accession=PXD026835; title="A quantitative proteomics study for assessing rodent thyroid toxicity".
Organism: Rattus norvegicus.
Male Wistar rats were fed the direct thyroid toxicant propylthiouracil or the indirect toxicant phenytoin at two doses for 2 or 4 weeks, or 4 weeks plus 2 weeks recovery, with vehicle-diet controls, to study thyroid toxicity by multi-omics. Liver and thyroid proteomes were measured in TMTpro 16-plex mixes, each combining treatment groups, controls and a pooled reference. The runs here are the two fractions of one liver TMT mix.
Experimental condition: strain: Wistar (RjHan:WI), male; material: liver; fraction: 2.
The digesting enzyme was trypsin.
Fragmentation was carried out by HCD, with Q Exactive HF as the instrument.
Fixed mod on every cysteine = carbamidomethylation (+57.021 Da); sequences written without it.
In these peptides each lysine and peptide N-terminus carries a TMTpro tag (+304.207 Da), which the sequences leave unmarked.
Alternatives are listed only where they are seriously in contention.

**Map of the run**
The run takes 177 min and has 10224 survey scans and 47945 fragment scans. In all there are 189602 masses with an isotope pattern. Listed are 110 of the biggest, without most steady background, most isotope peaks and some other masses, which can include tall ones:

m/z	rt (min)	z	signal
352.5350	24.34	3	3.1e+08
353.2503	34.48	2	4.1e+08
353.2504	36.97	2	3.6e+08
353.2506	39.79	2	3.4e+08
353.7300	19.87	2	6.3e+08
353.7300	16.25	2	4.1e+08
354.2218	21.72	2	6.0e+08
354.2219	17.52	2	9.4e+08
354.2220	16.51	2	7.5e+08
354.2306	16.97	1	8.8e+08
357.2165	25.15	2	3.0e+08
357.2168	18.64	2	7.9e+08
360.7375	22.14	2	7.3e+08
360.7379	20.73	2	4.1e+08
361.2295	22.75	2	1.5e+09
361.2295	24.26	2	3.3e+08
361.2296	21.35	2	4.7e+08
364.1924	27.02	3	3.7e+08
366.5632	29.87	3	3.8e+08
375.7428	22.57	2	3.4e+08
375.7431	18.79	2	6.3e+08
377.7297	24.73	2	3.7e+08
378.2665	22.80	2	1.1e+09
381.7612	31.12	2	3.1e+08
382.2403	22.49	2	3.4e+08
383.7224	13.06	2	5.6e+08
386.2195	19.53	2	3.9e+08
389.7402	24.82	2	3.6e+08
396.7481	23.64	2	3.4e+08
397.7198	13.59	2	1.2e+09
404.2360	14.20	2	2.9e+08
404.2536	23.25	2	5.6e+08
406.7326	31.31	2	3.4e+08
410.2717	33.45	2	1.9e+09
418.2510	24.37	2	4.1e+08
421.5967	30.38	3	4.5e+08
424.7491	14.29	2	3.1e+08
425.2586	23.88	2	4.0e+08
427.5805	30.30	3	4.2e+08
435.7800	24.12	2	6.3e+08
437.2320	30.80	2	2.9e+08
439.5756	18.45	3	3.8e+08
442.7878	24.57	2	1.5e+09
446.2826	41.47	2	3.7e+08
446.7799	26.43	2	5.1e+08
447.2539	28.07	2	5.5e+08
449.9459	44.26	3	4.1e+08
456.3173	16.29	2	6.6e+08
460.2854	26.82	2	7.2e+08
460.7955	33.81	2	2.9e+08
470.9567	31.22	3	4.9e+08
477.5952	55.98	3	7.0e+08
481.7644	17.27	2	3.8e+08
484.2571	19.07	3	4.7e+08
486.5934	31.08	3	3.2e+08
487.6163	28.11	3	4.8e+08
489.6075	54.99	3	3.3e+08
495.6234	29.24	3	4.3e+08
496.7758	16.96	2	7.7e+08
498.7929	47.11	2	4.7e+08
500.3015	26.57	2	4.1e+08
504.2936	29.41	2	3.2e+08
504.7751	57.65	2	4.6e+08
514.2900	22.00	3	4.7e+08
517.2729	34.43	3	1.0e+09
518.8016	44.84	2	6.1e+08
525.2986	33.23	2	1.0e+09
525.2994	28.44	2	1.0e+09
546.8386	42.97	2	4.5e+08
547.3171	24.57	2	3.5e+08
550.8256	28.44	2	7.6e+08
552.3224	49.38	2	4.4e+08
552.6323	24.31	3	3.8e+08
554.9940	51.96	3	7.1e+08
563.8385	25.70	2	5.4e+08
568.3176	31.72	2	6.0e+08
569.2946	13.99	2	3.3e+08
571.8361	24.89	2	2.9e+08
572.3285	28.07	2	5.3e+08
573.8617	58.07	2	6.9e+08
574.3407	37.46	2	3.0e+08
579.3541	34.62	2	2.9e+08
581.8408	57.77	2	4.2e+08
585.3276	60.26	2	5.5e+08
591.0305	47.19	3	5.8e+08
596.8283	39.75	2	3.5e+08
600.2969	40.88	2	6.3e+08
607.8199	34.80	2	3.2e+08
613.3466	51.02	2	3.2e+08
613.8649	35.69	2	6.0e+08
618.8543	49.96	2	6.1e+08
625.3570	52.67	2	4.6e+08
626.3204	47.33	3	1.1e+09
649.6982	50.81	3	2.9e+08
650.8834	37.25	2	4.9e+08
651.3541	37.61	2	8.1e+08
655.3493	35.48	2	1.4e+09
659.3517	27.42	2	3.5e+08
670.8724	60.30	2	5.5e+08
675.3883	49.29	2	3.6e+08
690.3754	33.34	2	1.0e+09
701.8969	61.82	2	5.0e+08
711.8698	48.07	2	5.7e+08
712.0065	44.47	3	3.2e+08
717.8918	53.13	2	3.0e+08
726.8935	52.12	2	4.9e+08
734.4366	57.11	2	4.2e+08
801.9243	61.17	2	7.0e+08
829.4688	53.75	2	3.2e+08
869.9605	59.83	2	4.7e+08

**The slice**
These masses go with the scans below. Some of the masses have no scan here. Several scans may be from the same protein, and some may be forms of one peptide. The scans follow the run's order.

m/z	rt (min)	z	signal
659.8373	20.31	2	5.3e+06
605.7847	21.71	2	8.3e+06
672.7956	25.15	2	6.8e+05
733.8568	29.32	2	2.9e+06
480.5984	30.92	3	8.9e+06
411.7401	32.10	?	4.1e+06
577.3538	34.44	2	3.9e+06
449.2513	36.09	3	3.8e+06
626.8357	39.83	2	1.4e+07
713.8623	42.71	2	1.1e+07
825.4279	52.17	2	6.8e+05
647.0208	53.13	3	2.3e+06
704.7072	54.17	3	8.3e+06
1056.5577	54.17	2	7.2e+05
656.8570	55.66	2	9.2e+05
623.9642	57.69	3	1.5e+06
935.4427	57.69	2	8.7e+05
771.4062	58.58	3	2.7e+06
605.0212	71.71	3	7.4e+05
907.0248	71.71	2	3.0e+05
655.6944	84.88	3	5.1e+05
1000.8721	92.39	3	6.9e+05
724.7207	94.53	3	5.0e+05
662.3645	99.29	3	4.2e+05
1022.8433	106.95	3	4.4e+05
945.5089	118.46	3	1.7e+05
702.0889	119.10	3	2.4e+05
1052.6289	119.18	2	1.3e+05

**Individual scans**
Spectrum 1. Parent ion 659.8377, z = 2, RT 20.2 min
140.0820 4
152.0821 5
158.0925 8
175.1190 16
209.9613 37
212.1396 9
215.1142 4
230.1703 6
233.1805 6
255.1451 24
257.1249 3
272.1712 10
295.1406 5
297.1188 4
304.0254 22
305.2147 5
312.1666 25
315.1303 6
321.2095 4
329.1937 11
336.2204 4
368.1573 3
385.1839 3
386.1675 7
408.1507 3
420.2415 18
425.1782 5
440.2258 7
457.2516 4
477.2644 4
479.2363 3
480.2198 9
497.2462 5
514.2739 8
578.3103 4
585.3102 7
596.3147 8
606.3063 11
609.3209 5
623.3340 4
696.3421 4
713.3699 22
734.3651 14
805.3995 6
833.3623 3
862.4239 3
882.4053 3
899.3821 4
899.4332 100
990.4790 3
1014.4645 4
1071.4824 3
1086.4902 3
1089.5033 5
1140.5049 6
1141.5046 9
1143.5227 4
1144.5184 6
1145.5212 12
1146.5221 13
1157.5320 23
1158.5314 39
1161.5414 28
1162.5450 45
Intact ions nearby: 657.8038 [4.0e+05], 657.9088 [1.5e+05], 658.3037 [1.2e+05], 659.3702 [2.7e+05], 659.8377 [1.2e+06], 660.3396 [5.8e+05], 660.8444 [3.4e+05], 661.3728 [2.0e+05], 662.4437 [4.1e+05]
Fragment ions: y1-NH3+ 158.0925 | y1+ 175.1190 | y2-NH3+ 255.1451 | internal QAG 257.1249 | y2+ 272.1712 | internal GEQ-H2O 297.1188 | cleaved tag 305.2147 | y3-NH3+ 312.1666 | internal GEQ 315.1303 | y3+ 329.1937 | internal QAGQ 385.1839 | internal GEQA 386.1675 | b1+ 420.2415 | y4-NH3+ 440.2258 | y4+ 457.2516 | b2+ 477.2644 | y5-NH3+ 497.2462 | y5+ 514.2739 | a3+ 578.3103 | y6+ 585.3102 | b3+ 606.3063 | y7-NH3+ 696.3421 | y7+ 713.3699 | b4+ 734.3651 | b5+ 805.3995 | b6+ 862.4239 | y9-NH3+ 882.4053 | y9+ 899.4332 | b7+ 990.4790
Interpretation: DGEQAGQGPR
How sure: 0.99
Also possible: none
From: Ectonucleotide pyrophosphatase/phosphodiesterase family member 1 (Enpp1, Q924C3)

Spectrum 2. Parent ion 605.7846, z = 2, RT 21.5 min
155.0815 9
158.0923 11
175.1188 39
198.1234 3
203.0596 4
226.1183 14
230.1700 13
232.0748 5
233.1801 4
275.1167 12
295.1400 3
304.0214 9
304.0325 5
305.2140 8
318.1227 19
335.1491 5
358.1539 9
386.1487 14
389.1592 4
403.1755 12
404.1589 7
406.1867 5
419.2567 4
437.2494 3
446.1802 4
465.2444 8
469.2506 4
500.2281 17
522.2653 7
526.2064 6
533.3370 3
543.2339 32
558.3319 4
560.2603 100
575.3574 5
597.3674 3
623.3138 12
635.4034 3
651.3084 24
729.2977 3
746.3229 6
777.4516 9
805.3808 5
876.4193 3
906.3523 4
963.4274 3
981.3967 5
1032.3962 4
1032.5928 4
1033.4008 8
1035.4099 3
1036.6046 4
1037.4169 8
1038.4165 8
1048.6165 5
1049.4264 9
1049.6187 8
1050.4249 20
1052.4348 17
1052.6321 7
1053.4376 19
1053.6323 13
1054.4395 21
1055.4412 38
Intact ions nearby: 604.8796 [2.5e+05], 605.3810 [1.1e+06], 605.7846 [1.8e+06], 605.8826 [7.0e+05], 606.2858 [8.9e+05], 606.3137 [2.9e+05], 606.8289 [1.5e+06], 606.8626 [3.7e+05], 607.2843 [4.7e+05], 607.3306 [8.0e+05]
Fragment ions: internal PG 155.0815 | y1-NH3+ 158.0923 | y1+ 175.1188 | internal PGA 226.1183 | internal AC 232.0748 | cleaved tag 305.2140 | y2-NH3+ 318.1227 | y2+ 335.1491 | internal PGAC 386.1487 | y3-NH3+ 389.1592 | y3+ 406.1867 | a1+ 437.2494 | y4-NH3+ 446.1802 | b1+ 465.2444 | b2+ 522.2653 | y5-NH3+ 543.2339 | y5+ 560.2603 | a3+ 623.3138 | b3+ 651.3084 | y7-NH3+ 729.2977 | y7+ 746.3229 | b5+ 805.3808 | b6+ 876.4193
Interpretation: CGEPGACR
How sure: 0.99
Also possible: none
From: Solute carrier organic anion transporter family member 1A4 (Slco1a4, O35913) (or a close relative)

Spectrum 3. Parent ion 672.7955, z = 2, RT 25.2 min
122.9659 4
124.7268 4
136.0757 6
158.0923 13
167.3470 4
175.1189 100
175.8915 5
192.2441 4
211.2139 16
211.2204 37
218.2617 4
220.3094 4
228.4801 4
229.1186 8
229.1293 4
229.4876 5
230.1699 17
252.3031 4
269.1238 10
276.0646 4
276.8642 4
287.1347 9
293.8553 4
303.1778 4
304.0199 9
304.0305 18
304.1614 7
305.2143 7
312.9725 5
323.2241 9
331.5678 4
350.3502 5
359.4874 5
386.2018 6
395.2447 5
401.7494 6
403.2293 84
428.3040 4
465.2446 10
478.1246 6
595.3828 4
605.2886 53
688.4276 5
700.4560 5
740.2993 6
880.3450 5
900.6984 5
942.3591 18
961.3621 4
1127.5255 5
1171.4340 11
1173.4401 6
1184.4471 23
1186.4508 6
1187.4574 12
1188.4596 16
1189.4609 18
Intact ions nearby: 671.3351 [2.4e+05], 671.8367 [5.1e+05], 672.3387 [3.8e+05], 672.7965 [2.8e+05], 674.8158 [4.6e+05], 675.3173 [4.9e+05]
Fragment ions: y1-NH3+ 158.0923 | y1+ 175.1189 | internal VE 229.1186 | internal CD 276.0646 | y2-NH3+ 287.1347 | y2+ 304.1614 | cleaved tag 305.2143 | y3-NH3+ 386.2018 | y3+ 403.2293 | b1+ 465.2446 | internal CDSD 478.1246 | y5+ 605.2886 | b3+ 740.2993 | y7+ 880.3450 | b5+ 942.3591
Interpretation: CCDSDVER
How sure: 0.99
Also possible: none
From: E3 ubiquitin-protein ligase listerin (Ltn1, F1M9Q3)

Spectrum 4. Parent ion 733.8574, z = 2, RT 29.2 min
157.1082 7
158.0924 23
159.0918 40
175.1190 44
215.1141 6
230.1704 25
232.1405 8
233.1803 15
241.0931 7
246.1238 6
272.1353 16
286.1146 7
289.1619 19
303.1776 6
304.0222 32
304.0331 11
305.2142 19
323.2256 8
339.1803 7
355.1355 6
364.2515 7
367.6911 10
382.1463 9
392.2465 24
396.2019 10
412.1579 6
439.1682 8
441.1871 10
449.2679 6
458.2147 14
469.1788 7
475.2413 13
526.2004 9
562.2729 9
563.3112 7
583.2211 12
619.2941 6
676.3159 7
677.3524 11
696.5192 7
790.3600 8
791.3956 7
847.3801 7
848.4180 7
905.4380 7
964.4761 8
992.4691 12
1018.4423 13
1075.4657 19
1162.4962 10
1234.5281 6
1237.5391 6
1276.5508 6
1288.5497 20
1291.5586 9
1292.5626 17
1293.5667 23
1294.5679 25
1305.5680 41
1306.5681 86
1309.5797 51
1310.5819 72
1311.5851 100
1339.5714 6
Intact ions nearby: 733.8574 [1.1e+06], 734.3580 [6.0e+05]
Fragment ions: y1-H2O+ 157.1082 | y1-NH3+ 158.0924 | W immonium 159.0918 | y1+ 175.1190 | y2-NH3+ 215.1141 | y2+ 232.1405 | y3-NH3+ 272.1353 | y3+ 289.1619 | cleaved tag 305.2142 | a1+ 364.2515 | b1+ 392.2465 | b2+ 449.2679 | y4-NH3+ 458.2147 | y4+ 475.2413 | y5+ 562.2729 | b4+ 563.3112 | y6+ 619.2941 | y7+ 676.3159 | b6+ 677.3524 | y9+ 790.3600 | b8+ 791.3956 | y10+ 847.3801 | b9+ 848.4180 | b10+ 905.4380 | a11+ 964.4761 | b11+ 992.4691 | y13+ 1018.4423 | y14+ 1075.4657
Interpretation: SGGGGGGGGGSWGGR
How sure: 0.99
Also possible: none
From: Heterogeneous nuclear ribonucleoprotein A0 (Hnrnpa0, A0ABK0LU98)

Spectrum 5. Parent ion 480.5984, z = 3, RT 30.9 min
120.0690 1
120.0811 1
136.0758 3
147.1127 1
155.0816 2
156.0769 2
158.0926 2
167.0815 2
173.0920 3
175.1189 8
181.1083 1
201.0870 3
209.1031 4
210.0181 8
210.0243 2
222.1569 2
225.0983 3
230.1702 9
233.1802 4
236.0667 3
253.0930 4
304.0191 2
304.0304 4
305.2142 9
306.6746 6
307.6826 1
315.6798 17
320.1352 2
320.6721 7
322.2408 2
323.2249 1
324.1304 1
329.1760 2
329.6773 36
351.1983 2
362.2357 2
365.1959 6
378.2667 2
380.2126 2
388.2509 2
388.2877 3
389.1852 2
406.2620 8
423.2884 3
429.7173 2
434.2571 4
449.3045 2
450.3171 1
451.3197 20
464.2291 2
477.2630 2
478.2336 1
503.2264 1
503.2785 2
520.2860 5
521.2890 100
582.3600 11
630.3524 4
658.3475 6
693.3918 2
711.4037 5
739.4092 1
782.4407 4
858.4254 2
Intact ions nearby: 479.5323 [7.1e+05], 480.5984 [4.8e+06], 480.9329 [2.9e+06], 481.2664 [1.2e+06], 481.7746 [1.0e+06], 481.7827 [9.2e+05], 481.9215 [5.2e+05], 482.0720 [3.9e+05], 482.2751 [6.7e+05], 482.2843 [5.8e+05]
Fragment ions: internal AE-CO 173.0920 | internal HA-CO 181.1083 | internal AE 201.0870 | internal HA 209.1031 | internal DH-CO 225.0983 | internal DH 253.0930 | cleaved tag 305.2142 | b3-H2O++ 320.6721 | internal DHA 324.1304 | b3++ 329.6773 | b4++ 365.1959 | a1+ 378.2667 | b1+ 406.2620 | b5++ 429.7173 | y1+ 451.3197 | b2-H2O+ 503.2785 | b2+ 521.2890 | y2+ 582.3600 | a3+ 630.3524 | b3+ 658.3475 | y3-H2O+ 693.3918 | y3+ 711.4037 | y4+ 782.4407 | b5+ 858.4254
Interpretation: TDHAEMK
How sure: 0.99
Also possible: none
From: Solute carrier organic anion transporter family member 1A4 (Slco1a4, O35913)

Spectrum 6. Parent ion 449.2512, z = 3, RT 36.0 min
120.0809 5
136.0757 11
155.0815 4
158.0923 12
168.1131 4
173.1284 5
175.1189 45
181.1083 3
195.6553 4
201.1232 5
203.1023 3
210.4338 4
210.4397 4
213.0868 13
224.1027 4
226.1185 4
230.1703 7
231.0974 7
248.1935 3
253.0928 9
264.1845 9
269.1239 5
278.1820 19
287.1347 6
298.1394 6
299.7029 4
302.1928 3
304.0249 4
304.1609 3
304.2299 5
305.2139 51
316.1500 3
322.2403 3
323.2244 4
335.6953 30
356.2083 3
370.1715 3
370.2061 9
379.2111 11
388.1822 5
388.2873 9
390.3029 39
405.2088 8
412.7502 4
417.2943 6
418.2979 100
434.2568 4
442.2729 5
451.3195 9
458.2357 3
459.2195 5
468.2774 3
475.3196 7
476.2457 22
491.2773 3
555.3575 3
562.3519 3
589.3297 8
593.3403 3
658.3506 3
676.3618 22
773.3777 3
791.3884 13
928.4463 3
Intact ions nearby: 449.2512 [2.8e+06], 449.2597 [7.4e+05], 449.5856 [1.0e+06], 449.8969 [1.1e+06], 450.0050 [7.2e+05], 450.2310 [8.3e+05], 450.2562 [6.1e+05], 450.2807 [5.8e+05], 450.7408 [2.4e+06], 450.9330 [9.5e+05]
Fragment ions: y1-NH3+ 158.0923 | internal SL-CO 173.1284 | y1+ 175.1189 | internal SL 201.1232 | internal TE-CO 203.1023 | internal TE-H2O 213.0868 | internal TE 231.0974 | internal HD 253.0928 | b2++ 278.1820 | y2-NH3+ 287.1347 | internal DSL-H2O 298.1394 | y2+ 304.1609 | cleaved tag 305.2139 | internal DSL 316.1500 | b3++ 335.6953 | b4-H2O++ 370.2061 | b4++ 379.2111 | y3-NH3+ 388.1822 | a1+ 390.3029 | y3+ 405.2088 | b1+ 418.2979 | y4-H2O+ 458.2357 | y4-NH3+ 459.2195 | y4+ 476.2457 | b2+ 555.3575 | y5+ 589.3297 | y6-H2O+ 658.3506 | y6+ 676.3618 | y7-H2O+ 773.3777 | y7+ 791.3884 | y8+ 928.4463
Interpretation: LHDSLATER
How sure: 0.99
Also possible: none
From: Signal peptidase complex subunit 2 (Spcs2, D3ZD11)

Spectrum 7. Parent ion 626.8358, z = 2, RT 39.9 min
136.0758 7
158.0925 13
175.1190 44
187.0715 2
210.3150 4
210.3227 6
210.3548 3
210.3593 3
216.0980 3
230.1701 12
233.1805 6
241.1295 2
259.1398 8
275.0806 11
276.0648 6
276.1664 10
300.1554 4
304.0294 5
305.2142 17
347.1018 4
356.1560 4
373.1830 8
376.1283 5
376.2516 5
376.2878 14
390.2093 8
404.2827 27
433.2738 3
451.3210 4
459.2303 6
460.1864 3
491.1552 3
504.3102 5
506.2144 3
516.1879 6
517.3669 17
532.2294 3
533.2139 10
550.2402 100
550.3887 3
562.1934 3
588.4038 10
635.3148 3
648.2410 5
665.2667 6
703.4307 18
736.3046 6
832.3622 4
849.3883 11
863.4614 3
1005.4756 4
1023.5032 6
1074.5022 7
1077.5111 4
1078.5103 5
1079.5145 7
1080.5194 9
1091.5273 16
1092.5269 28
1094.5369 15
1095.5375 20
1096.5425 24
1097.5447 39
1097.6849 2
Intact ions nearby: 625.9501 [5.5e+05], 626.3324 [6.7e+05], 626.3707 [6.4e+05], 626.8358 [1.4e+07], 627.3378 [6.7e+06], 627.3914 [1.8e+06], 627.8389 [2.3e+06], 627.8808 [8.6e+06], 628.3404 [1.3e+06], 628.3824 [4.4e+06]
Fragment ions: y1-NH3+ 158.0925 | y1+ 175.1190 | internal AD 187.0715 | internal NT 216.0980 | y2-NH3+ 259.1398 | internal CN 275.0806 | internal DC 276.0648 | y2+ 276.1664 | internal LAD 300.1554 | cleaved tag 305.2142 | internal ADC 347.1018 | y3-NH3+ 373.1830 | internal CNT 376.1283 | a1+ 376.2878 | y3+ 390.2093 | b1+ 404.2827 | internal LADC 460.1864 | internal DCNT 491.1552 | b2+ 517.3669 | y4-H2O+ 532.2294 | y4-NH3+ 533.2139 | y4+ 550.2402 | b3+ 588.4038 | y5-NH3+ 648.2410 | y5+ 665.2667 | b4+ 703.4307 | y6+ 736.3046 | y7-NH3+ 832.3622 | y7+ 849.3883 | b5+ 863.4614
Interpretation: VLADCNTR
How sure: 0.99
Also possible: none
From: Solute carrier organic anion transporter family member 1A4 (Slco1a4, O35913) (or a close relative)

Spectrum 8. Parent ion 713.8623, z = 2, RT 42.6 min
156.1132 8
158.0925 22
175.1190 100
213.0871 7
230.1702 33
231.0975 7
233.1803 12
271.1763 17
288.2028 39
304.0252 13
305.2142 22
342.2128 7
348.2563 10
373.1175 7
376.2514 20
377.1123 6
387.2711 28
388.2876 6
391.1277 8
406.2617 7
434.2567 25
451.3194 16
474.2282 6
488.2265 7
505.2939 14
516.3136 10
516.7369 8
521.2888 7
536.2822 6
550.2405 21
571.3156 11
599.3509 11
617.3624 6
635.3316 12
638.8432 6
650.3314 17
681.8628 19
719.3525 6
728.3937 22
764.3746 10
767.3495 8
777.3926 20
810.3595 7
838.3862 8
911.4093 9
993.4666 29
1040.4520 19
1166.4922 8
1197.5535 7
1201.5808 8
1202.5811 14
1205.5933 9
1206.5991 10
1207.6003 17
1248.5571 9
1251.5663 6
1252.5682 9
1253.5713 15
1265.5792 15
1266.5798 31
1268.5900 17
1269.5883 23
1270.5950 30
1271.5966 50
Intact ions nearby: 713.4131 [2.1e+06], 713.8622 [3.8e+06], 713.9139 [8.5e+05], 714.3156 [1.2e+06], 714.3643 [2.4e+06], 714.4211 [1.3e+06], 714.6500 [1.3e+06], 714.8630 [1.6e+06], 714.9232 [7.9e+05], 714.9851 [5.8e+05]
Fragment ions: y1-NH3+ 158.0925 | y1+ 175.1190 | y2-NH3+ 271.1763 | y2+ 288.2028 | cleaved tag 305.2142 | internal ECT-H2O 373.1175 | internal SEC 377.1123 | y3+ 387.2711 | internal ECT 391.1277 | a1+ 406.2617 | b1+ 434.2567 | y8-H2O++ 488.2265 | y4+ 516.3136 | b2+ 521.2888 | y5-H2O+ 599.3509 | y5+ 617.3624 | b3+ 650.3314 | y6+ 777.3926 | b4+ 810.3595 | b5+ 911.4093 | y8+ 993.4666 | b6+ 1040.4520
Interpretation: ESECTEVLR
How sure: 0.99
Also possible: none
From: Solute carrier organic anion transporter family member 1A4 (Slco1a4, O35913)

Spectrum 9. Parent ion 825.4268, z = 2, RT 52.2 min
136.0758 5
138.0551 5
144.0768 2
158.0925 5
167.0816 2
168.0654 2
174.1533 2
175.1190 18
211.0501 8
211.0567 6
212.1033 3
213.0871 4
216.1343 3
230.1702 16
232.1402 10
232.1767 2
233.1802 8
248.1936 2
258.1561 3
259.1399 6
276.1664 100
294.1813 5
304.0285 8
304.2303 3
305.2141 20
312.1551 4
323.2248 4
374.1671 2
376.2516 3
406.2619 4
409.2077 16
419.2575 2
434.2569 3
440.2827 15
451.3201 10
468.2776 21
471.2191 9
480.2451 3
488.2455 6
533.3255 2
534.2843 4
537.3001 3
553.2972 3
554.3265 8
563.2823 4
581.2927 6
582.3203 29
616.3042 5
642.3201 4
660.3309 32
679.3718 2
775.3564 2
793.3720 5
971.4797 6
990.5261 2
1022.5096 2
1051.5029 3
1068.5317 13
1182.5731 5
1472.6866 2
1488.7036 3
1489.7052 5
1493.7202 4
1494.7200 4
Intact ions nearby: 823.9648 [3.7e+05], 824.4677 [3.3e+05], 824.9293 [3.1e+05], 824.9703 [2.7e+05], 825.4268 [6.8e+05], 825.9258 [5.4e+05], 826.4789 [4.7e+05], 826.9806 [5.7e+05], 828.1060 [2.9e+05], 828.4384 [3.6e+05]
Fragment ions: Y immonium 136.0758 | y1-NH3+ 158.0925 | y1+ 175.1190 | internal NP 212.1033 | internal PD 213.0871 | y2-H2O+ 258.1561 | y2-NH3+ 259.1399 | y2+ 276.1664 | internal PPV 294.1813 | cleaved tag 305.2141 | internal PVD 312.1551 | y3-NH3+ 374.1671 | internal PPVD 409.2077 | a1+ 440.2827 | b1+ 468.2776 | y4-NH3+ 471.2191 | internal PPVDA 480.2451 | y4+ 488.2455 | a2+ 554.3265 | internal PPVDAT 581.2927 | b2+ 582.3203 | y6-H2O+ 642.3201 | y6+ 660.3309 | b3+ 679.3718 | y7+ 775.3564 | y9+ 971.4797 | b6+ 990.5261 | y10-NH3+ 1051.5029 | y10+ 1068.5317 | y11+ 1182.5731
Interpretation: YNPPVDATPDTR
How sure: 0.99
Also possible: none
From: DDB1- and CUL4-associated factor 11 (Dcaf11, Q5M9G8)

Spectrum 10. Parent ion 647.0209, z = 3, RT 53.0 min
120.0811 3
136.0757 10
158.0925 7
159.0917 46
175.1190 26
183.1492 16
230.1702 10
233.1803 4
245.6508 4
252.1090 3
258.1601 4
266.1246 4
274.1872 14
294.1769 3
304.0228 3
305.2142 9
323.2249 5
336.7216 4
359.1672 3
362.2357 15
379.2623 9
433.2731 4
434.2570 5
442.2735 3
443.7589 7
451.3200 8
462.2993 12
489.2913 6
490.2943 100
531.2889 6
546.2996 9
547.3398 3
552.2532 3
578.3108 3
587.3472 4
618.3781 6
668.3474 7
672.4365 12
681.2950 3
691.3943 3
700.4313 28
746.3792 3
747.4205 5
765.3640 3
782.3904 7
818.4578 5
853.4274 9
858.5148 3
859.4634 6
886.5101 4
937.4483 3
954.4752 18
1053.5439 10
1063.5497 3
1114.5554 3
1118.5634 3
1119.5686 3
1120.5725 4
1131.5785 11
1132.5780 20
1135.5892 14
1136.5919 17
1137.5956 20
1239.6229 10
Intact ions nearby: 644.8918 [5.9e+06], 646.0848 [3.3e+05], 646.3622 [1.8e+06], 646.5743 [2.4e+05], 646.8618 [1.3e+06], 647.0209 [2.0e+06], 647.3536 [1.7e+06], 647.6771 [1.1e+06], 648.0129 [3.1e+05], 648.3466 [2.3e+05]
Fragment ions: y1-NH3+ 158.0925 | W immonium 159.0917 | y1+ 175.1190 | internal NH 252.1090 | internal HQ 266.1246 | y2+ 274.1872 | cleaved tag 305.2142 | b1+ 362.2357 | a2+ 462.2993 | b2+ 490.2943 | y4+ 531.2889 | b3+ 587.3472 | y5+ 668.3474 | a4+ 672.4365 | b4+ 700.4313 | y6-NH3+ 765.3640 | y6+ 782.3904 | y7+ 853.4274 | a5+ 858.5148 | b5+ 886.5101 | y8-NH3+ 937.4483 | y8+ 954.4752 | y9+ 1053.5439 | y10+ 1239.6229
Interpretation: GQPIWVTANHQEVR
How sure: 0.99
Also possible: none
From: Ectonucleotide pyrophosphatase/phosphodiesterase family member 1 (Enpp1, Q924C3)

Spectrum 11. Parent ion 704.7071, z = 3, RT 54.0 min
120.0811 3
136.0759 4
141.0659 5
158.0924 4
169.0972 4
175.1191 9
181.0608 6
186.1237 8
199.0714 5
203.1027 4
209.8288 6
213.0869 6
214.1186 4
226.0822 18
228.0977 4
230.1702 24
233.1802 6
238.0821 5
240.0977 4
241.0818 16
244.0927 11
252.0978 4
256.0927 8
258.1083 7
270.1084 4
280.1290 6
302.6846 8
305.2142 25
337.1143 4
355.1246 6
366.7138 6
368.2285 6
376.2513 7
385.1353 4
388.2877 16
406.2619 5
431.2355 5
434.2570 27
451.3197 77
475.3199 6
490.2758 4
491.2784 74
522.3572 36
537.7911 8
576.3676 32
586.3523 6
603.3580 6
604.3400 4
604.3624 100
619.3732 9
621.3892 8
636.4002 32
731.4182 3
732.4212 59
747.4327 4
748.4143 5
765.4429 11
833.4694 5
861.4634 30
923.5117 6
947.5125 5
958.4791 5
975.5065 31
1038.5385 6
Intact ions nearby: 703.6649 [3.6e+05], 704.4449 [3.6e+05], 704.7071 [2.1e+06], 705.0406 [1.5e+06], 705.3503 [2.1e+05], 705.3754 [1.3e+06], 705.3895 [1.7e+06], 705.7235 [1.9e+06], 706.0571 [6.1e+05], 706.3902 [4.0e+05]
Fragment ions: internal NV-CO 186.1237 | internal NV 214.1186 | internal EN-H2O 226.0822 | internal QE-H2O 240.0977 | internal EN 244.0927 | internal QE 258.1083 | cleaved tag 305.2142 | a1+ 406.2619 | b1+ 434.2570 | y1+ 451.3197 | b2+ 491.2784 | y2+ 522.3572 | a3+ 576.3676 | b3-H2O+ 586.3523 | b3+ 604.3624 | y3-NH3+ 619.3732 | y3+ 636.4002 | b4+ 732.4212 | y4-H2O+ 747.4327 | y4-NH3+ 748.4143 | y4+ 765.4429 | a5+ 833.4694 | b5+ 861.4634 | y6+ 923.5117 | a6+ 947.5125 | b6-NH3+ 958.4791 | b6+ 975.5065 | y7+ 1038.5385
Interpretation: EGLQENVDGTENAK
How sure: 0.99
Also possible: none
From: Solute carrier organic anion transporter family member 1A4 (Slco1a4, O35913) (or a close relative)

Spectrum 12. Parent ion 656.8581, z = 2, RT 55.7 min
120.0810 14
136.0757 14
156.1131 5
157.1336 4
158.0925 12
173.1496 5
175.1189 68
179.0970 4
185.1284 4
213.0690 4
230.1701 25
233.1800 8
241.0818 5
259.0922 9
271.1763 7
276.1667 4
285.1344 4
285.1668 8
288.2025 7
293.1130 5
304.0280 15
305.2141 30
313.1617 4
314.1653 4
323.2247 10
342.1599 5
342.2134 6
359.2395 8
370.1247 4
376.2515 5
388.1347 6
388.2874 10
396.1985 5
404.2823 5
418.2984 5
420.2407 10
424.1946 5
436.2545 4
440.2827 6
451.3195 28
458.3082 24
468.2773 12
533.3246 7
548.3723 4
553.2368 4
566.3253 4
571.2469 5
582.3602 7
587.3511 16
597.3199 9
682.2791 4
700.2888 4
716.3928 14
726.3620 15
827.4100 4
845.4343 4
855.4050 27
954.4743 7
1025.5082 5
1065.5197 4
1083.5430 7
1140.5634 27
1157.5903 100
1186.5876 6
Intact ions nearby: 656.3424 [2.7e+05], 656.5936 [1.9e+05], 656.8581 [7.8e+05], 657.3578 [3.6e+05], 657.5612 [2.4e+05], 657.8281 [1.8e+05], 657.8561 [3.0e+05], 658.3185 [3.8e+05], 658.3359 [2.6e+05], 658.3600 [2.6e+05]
Fragment ions: Y immonium 136.0757 | y1-NH3+ 158.0925 | y1+ 175.1189 | y2-NH3+ 271.1763 | y2+ 288.2025 | cleaved tag 305.2141 | y3-NH3+ 342.2134 | y3+ 359.2395 | internal EEE-H2O 370.1247 | internal EEE 388.1347 | a1+ 440.2827 | y4+ 458.3082 | b1+ 468.2773 | y5+ 587.3511 | b2+ 597.3199 | y6+ 716.3928 | b3+ 726.3620 | a4+ 827.4100 | y7+ 845.4343 | b4+ 855.4050 | b5+ 954.4743 | b6+ 1025.5082
Interpretation: YEEEVALR
How sure: 0.99
Also possible: none

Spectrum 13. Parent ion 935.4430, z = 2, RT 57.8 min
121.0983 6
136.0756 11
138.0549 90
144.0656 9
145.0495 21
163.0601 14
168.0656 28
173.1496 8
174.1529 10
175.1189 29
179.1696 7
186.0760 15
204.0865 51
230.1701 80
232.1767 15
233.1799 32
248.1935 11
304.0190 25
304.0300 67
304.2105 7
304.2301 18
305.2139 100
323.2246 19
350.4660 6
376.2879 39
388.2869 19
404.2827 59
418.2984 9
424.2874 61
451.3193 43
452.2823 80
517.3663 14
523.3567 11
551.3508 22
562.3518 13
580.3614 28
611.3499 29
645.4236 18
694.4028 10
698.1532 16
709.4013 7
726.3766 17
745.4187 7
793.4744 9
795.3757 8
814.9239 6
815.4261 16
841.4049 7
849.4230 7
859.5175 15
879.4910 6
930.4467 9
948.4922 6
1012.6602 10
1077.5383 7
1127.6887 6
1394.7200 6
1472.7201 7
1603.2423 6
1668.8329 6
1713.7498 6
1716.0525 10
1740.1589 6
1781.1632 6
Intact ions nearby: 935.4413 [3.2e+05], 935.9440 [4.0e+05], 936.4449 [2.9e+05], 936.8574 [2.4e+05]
Fragment ions: cleaved tag 305.2139 | a1+ 424.2874 | y1+ 451.3193 | b1+ 452.2823 | a2+ 523.3567 | b2+ 551.3508 | y2+ 611.3499 | y3+ 726.3766 | y4+ 841.4049
Interpretation: FVCSCADDCK
How sure: 0.99
Also possible: none
From: Ectonucleotide pyrophosphatase/phosphodiesterase family member 1 (Enpp1, Q924C3)

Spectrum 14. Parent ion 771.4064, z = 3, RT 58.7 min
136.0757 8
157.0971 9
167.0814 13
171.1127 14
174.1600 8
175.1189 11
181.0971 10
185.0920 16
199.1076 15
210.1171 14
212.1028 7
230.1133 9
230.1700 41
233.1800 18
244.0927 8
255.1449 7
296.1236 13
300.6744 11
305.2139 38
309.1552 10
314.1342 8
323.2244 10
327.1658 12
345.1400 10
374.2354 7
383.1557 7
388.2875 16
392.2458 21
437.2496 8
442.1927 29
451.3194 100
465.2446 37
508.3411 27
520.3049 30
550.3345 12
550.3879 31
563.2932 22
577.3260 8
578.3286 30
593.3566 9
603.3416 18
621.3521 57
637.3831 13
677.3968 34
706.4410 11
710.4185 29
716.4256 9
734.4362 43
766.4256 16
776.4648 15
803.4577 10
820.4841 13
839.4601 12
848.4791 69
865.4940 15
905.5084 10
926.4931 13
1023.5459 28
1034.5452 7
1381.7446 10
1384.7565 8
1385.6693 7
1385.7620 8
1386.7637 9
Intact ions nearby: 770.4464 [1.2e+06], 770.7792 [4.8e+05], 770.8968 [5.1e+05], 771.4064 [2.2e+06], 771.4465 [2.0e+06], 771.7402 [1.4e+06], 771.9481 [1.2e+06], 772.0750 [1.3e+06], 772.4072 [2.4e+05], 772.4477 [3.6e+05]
Fragment ions: internal PSE-H2O 296.1236 | cleaved tag 305.2139 | internal PTQ-H2O 309.1552 | internal PSE 314.1342 | internal PTQ 327.1658 | internal TQD 345.1400 | b1+ 392.2458 | internal PTQD 442.1927 | y1+ 451.3194 | b2+ 520.3049 | y2+ 550.3879 | a3+ 593.3566 | b3-H2O+ 603.3416 | b3+ 621.3521 | a4+ 706.4410 | y3+ 710.4185 | b4-H2O+ 716.4256 | b4+ 734.4362 | a5+ 820.4841 | y4+ 839.4601 | b5+ 848.4791 | y5+ 926.4931 | y6+ 1023.5459
Interpretation: SQTLNPTQDPSECVK
How sure: 0.99
Also possible: none
From: Solute carrier organic anion transporter family member 1A4 (Slco1a4, O35913)

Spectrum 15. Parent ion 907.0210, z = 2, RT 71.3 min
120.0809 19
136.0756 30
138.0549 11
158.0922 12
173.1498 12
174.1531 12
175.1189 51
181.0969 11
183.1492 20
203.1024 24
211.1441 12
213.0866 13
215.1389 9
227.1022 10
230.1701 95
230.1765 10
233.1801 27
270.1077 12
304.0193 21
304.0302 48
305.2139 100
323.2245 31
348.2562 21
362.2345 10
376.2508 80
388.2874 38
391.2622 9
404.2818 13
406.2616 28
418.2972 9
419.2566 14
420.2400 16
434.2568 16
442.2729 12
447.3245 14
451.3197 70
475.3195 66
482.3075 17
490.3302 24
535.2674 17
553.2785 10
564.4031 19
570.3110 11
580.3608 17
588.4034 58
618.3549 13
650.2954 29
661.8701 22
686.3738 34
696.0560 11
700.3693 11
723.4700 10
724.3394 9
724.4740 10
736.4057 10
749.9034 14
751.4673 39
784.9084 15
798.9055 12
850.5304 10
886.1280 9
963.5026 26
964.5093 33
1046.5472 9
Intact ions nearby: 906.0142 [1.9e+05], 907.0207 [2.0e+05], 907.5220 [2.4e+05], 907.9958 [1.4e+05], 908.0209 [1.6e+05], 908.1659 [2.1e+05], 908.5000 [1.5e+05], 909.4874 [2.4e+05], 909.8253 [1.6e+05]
Fragment ions: Y immonium 136.0756 | cleaved tag 305.2139 | a1+ 348.2562 | b1+ 376.2508 | a2+ 447.3245 | y1+ 451.3197 | b2+ 475.3195 | y2+ 580.3608 | b3+ 588.4034 | a4+ 723.4700 | b4+ 751.4673 | b5+ 850.5304 | y6+ 963.5026
Interpretation: AVLYVPGNDEK
How sure: 0.99
Also possible: none
From: Citramalyl-CoA lyase, mitochondrial (Clybl, Q5I0K3)

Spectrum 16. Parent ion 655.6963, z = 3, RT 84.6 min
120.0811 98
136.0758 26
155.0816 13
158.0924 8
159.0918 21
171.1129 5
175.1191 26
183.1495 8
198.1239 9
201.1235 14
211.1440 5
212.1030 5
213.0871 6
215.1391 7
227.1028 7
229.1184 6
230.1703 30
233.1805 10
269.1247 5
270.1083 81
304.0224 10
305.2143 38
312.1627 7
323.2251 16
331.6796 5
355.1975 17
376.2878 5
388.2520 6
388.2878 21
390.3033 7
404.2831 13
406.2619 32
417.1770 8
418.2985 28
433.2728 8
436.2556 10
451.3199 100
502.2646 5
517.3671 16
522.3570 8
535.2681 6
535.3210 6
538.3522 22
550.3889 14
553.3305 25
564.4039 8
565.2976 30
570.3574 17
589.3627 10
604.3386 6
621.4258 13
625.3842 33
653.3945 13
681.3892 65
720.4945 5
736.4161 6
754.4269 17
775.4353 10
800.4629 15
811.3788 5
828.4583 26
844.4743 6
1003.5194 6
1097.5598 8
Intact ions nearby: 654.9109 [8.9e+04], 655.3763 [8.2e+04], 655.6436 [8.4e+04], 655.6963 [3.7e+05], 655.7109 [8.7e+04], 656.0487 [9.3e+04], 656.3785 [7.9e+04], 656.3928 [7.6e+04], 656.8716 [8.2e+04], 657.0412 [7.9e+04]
Fragment ions: F immonium 120.0811 | internal PG 155.0816 | internal DI-CO 201.1235 | internal DI 229.1184 | internal PGD 270.1083 | cleaved tag 305.2143 | b1+ 406.2619 | internal FPGD 417.1770 | y1+ 451.3199 | b2-H2O+ 535.3210 | y2+ 538.3522 | b2+ 553.3305 | y3+ 625.3842 | a3+ 653.3945 | b3+ 681.3892 | y4-H2O+ 736.4161 | y4+ 754.4269 | a4+ 800.4629 | b4+ 828.4583 | b7+ 1097.5598
Interpretation: TFQFPGDIESSK as its M+1 isotope
How sure: 0.99
Also possible: none
From: Solute carrier organic anion transporter family member 1A4 (Slco1a4, O35913)

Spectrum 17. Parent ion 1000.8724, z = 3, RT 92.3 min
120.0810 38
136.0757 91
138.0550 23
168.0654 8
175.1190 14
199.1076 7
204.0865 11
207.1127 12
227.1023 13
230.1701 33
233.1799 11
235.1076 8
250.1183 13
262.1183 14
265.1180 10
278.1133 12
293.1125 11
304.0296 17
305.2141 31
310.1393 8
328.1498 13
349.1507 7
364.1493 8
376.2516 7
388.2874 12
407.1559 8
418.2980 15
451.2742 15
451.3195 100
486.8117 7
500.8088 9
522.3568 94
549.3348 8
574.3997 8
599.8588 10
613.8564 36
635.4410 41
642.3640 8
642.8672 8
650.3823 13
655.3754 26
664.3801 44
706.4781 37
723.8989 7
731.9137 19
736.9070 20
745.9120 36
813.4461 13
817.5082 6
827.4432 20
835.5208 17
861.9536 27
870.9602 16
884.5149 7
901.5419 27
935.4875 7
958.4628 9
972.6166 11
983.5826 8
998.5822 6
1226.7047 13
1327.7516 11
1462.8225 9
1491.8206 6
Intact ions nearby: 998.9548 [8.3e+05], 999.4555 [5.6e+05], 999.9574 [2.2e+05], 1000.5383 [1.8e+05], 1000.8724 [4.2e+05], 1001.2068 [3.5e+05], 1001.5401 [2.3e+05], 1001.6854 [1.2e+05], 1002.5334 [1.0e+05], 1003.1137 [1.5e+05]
Fragment ions: F immonium 120.0810 | Y immonium 136.0757 | internal PT 199.1076 | internal SF-CO 207.1127 | internal PE 227.1023 | internal SF 235.1076 | internal NY-CO 250.1183 | internal FN 262.1183 | internal TY 265.1180 | internal NY 278.1133 | internal YE 293.1125 | cleaved tag 305.2141 | internal PTE-H2O 310.1393 | internal PTE 328.1498 | internal SFN 349.1507 | internal YEA 364.1493 | internal NYE 407.1559 | b1+ 418.2980 | b5++ 451.2742 | y1+ 451.3195 | b6++ 500.8088 | y2+ 522.3568 | b7++ 549.3348 | b2+ 574.3997 | b8++ 613.8564 | y3+ 635.4410 | b9-H2O++ 655.3754 | b9++ 664.3801 | y4+ 706.4781 | b10-H2O++ 736.9070 | b10++ 745.9120 | y5-H2O+ 817.5082 | b11++ 827.4432 | y5+ 835.5208 | b12-H2O++ 861.9536 | b12++ 870.9602 | b5-NH3+ 884.5149 | b5+ 901.5419 | b13-H2O++ 935.4875 | b6-NH3+ 983.5826 | y6+ 998.5822 | b8+ 1226.7047 | b9+ 1327.7516
Interpretation: LRPTEVPETYYSFNYEALAK as its M+1 isotope
How sure: 0.99
Also possible: none
From: Ectonucleotide pyrophosphatase/phosphodiesterase family member 1 (Enpp1, Q924C3)

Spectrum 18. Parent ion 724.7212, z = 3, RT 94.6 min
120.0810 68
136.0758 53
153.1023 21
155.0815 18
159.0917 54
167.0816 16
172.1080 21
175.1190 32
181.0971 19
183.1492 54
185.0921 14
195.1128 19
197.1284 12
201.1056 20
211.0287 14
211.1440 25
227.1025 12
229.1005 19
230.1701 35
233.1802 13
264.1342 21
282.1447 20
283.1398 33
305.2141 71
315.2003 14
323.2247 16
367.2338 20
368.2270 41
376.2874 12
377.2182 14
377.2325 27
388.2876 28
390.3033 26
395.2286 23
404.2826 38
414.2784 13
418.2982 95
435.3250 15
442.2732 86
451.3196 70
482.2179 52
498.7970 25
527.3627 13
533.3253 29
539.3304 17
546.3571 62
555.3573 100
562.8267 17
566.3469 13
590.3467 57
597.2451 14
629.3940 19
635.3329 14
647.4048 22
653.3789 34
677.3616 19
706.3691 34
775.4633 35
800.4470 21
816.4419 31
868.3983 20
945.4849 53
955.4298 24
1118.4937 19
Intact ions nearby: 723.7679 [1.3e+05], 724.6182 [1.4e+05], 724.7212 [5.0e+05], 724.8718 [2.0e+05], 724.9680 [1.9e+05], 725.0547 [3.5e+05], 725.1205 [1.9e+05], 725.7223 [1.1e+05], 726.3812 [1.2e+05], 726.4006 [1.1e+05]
Fragment ions: F immonium 120.0810 | W immonium 159.0917 | cleaved tag 305.2141 | a1+ 376.2874 | b1+ 404.2826 | y1+ 451.3196 | b2+ 533.3253 | y2+ 566.3469 | b3+ 590.3467 | y3+ 653.3789 | y4+ 800.4470 | b5+ 816.4419 | b6+ 945.4849
Interpretation: VEGPEEIQWFSDK
How sure: 0.99
Also possible: none
From: Citramalyl-CoA lyase, mitochondrial (Clybl, Q5I0K3)

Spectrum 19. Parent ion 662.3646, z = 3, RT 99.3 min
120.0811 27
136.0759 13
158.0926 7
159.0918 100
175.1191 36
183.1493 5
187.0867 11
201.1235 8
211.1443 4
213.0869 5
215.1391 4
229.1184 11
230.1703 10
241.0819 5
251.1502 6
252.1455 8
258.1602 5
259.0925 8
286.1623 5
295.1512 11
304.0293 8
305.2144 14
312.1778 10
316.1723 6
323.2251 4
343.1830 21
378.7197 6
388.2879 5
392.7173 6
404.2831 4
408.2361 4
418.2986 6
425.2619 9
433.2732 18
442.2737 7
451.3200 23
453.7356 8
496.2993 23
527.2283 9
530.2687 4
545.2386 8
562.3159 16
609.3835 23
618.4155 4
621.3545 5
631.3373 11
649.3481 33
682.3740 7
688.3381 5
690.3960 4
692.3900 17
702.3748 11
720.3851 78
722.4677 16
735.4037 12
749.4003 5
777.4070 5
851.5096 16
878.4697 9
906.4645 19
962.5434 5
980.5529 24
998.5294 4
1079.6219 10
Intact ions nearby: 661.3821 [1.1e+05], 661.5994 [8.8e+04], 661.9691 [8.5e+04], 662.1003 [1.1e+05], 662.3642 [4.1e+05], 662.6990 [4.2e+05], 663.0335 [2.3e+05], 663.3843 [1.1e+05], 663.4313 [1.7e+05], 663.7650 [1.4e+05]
Fragment ions: y1-NH3+ 158.0926 | W immonium 159.0918 | y1+ 175.1191 | internal VE-CO 201.1235 | internal VE 229.1184 | internal EE-H2O 241.0819 | internal LH 251.1502 | internal EE 259.0925 | y2-NH3+ 295.1512 | cleaved tag 305.2144 | y2+ 312.1778 | y3-NH3+ 408.2361 | y3+ 425.2619 | b1+ 433.2732 | y4+ 496.2993 | b2+ 562.3159 | y5+ 609.3835 | a3+ 621.3545 | b3-H2O+ 631.3373 | b3+ 649.3481 | a4+ 692.3900 | b4-H2O+ 702.3748 | b4+ 720.3851 | y6+ 722.4677 | y7+ 851.5096 | a5+ 878.4697 | b5+ 906.4645 | y8-H2O+ 962.5434 | y8+ 980.5529 | y9+ 1079.6219
Interpretation: QESAWVEELLALHR
How sure: 0.99
Also possible: none
From: Ectonucleotide pyrophosphatase/phosphodiesterase family member 1 (Enpp1, Q924C3)

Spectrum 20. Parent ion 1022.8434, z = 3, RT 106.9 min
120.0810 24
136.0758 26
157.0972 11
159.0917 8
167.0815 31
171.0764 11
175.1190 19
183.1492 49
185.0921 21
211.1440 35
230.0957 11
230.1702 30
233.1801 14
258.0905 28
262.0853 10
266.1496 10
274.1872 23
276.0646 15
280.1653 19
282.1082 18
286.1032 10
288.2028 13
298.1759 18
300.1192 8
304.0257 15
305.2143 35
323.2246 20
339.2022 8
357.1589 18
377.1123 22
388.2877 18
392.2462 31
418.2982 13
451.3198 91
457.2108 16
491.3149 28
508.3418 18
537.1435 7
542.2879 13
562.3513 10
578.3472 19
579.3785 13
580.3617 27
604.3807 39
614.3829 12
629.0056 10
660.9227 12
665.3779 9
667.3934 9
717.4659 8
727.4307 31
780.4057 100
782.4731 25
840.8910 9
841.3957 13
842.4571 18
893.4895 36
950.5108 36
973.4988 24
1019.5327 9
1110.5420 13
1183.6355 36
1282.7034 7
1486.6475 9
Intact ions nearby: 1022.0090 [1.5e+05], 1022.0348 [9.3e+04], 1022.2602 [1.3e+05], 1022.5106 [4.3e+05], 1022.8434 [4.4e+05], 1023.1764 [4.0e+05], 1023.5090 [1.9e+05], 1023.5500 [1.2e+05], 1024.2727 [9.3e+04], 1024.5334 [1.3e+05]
Fragment ions: F immonium 120.0810 | internal PS-CO 157.0972 | internal PS-H2O 167.0815 | internal PI-CO 183.1492 | internal PS 185.0921 | internal PI 211.1440 | internal CT 262.0853 | internal CD 276.0646 | internal PSI-H2O 280.1653 | internal DPS-H2O 282.1082 | internal PSI 298.1759 | internal DPS 300.1192 | cleaved tag 305.2143 | internal TCD 377.1123 | b1+ 392.2462 | y1+ 451.3198 | internal PIMD 457.2108 | b2+ 491.3149 | internal CTCD 537.1435 | y2-H2O+ 562.3513 | b3+ 578.3472 | y2+ 580.3617 | b4+ 665.3779 | y3+ 727.4307 | b5+ 780.4057 | y4+ 842.4571 | b6+ 893.4895 | b7+ 950.5108 | y5+ 973.4988 | b8+ 1110.5420 | y7+ 1183.6355 | y8+ 1282.7034 | b11+ 1486.6475
Interpretation: SVSSDLGCTCDPSIVPIMDFEK as its M+1 isotope
How sure: 0.99
Also possible: none
From: Ectonucleotide pyrophosphatase/phosphodiesterase family member 1 (Enpp1, Q924C3)

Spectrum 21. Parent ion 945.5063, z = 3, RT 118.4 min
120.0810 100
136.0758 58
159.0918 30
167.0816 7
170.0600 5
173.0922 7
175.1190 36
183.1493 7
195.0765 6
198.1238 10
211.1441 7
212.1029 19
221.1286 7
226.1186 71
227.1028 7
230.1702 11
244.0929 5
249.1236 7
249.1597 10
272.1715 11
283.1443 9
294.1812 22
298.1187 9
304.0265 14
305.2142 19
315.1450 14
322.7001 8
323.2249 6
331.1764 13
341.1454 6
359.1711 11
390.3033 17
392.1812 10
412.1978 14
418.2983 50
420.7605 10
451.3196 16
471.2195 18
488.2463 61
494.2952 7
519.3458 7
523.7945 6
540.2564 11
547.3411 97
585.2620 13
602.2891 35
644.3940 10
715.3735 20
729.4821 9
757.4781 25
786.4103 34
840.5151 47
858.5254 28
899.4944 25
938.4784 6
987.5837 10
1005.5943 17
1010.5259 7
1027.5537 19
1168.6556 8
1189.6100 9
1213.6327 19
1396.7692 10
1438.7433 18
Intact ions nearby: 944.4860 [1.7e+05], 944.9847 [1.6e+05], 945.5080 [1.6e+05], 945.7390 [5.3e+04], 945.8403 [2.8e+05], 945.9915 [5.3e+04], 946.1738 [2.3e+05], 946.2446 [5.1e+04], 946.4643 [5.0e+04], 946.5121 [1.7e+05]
Fragment ions: F immonium 120.0810 | Y immonium 136.0758 | W immonium 159.0918 | y1+ 175.1190 | internal PL-CO 183.1493 | internal PQ-CO 198.1238 | internal PL 211.1441 | internal NP 212.1029 | internal TF-CO 221.1286 | internal PQ 226.1186 | internal EP 227.1028 | internal TF 249.1236 | cleaved tag 305.2142 | internal QW 315.1450 | internal DPQ 341.1454 | a1+ 390.3033 | internal YLD 392.1812 | internal PQW 412.1978 | b1+ 418.2983 | y4-NH3+ 471.2195 | y4+ 488.2463 | a2+ 519.3458 | internal PQWQ 540.2564 | b2+ 547.3411 | y5-NH3+ 585.2620 | y5+ 602.2891 | b3+ 644.3940 | y6+ 715.3735 | a4+ 729.4821 | b4+ 757.4781 | y7+ 786.4103 | b5-H2O+ 840.5151 | b5+ 858.5254 | y8+ 899.4944 | b6-H2O+ 987.5837 | b6+ 1005.5943 | y9-NH3+ 1010.5259 | y9+ 1027.5537 | b7+ 1168.6556 | y10+ 1213.6327 | b9+ 1396.7692 | y12+ 1438.7433
Interpretation: IEPLTFYLDPQWQLALNPSER
How sure: 0.99
Also possible: none
From: Ectonucleotide pyrophosphatase/phosphodiesterase family member 1 (Enpp1, Q924C3)

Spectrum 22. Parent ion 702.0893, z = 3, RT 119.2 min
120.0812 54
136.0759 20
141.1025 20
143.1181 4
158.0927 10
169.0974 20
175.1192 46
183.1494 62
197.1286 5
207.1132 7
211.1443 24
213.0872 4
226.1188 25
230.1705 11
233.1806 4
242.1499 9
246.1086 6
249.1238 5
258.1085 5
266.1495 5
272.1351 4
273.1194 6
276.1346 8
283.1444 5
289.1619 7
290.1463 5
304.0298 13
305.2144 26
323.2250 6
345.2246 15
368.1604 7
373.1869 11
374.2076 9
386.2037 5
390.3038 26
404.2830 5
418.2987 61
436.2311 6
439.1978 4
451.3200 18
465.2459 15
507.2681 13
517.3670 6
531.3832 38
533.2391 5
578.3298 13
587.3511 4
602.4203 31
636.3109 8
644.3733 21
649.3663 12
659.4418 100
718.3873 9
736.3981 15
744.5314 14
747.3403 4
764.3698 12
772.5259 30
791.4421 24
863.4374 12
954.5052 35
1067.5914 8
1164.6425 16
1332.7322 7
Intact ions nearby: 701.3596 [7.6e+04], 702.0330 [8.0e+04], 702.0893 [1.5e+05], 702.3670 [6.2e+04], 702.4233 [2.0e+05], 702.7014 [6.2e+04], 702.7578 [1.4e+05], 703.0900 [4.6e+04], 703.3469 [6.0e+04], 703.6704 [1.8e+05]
Fragment ions: F immonium 120.0812 | Y immonium 136.0759 | internal PA-CO 141.1025 | y1-NH3+ 158.0927 | internal PA 169.0974 | y1+ 175.1192 | internal IP-CO 183.1494 | internal IP 211.1443 | internal LAG 242.1499 | internal PAP 266.1495 | y2-H2O+ 272.1351 | y2-NH3+ 273.1194 | internal FGA 276.1346 | y2+ 290.1463 | cleaved tag 305.2144 | internal YFG 368.1604 | internal PIY 374.2076 | y3-NH3+ 386.2037 | a1+ 390.3038 | b1+ 418.2987 | internal YFGA 439.1978 | b2+ 531.3832 | y5+ 587.3511 | b3+ 602.4203 | y6+ 644.3733 | b4+ 659.4418 | a5+ 744.5314 | b5+ 772.5259 | y7+ 791.4421 | y8+ 954.5052 | y9+ 1067.5914 | y10+ 1164.6425 | y12+ 1332.7322
Interpretation: ILAGIPAPIYFGALIDR
How sure: 0.99
Also possible: none
From: Solute carrier organic anion transporter family member 1A4 (Slco1a4, O35913)

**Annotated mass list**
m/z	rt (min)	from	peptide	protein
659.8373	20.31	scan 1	DGEQAGQGPR	Enpp1
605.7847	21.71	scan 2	CGEPGACR	Slco1a4 (or a close relative)
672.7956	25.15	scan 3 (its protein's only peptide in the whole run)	CCDSDVER	Ltn1 (rests on one peptide)
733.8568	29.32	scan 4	SGGGGGGGGGSWGGR	Hnrnpa0
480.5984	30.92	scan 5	TDHAEMK	Slco1a4
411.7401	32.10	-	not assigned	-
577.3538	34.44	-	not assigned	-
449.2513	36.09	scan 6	LHDSLATER	Spcs2
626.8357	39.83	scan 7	VLADCNTR	Slco1a4 (or a close relative)
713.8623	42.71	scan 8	ESECTEVLR	Slco1a4
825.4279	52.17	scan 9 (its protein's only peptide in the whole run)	YNPPVDATPDTR	Dcaf11 (rests on one peptide)
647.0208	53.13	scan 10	GQPIWVTANHQEVR	Enpp1
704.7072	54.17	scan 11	EGLQENVDGTENAK	Slco1a4 (or a close relative)
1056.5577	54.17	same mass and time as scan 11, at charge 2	EGLQENVDGTENAK	Slco1a4 (or a close relative)
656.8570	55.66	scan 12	YEEEVALR	-
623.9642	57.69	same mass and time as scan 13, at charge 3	FVCSCADDCK	Enpp1
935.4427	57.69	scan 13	FVCSCADDCK	Enpp1
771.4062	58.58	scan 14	SQTLNPTQDPSECVK	Slco1a4
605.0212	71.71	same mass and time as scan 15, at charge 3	AVLYVPGNDEK	Clybl
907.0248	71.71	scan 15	AVLYVPGNDEK	Clybl
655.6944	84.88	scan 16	TFQFPGDIESSK as its M+1 isotope	Slco1a4
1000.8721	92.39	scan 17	LRPTEVPETYYSFNYEALAK as its M+1 isotope	Enpp1
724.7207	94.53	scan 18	VEGPEEIQWFSDK	Clybl
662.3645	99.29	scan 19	QESAWVEELLALHR	Enpp1
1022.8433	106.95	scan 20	SVSSDLGCTCDPSIVPIMDFEK as its M+1 isotope	Enpp1
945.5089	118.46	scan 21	IEPLTFYLDPQWQLALNPSER	Enpp1
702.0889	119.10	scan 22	ILAGIPAPIYFGALIDR	Slco1a4
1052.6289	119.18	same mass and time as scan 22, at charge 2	ILAGIPAPIYFGALIDR	Slco1a4

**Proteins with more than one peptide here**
- Scans 1, 10, 13, 17, 19, 20 and 21: 7 peptides of Ectonucleotide pyrophosphatase/phosphodiesterase family member 1 (Enpp1, Q924C3). These scans cover residues 4-13, 144-153, 285-298, 439-458, 489-509, 600-621 and 854-867 of its 906 residues.
- Scans 2, 5, 7, 8, 11, 14, 16 and 22: 8 peptides of Solute carrier organic anion transporter family member 1A4 (Slco1a4, O35913). These scans cover residues 136-150, 272-285, 434-441, 556-572, 582-589, 624-642 and 647-655 of its 661 residues. 3 of the peptides could also come from a close relative.
- Scans 15 and 18: 2 peptides of Citramalyl-CoA lyase, mitochondrial (Clybl, Q5I0K3). These scans cover residues 45-55 and 136-148 of its 338 residues.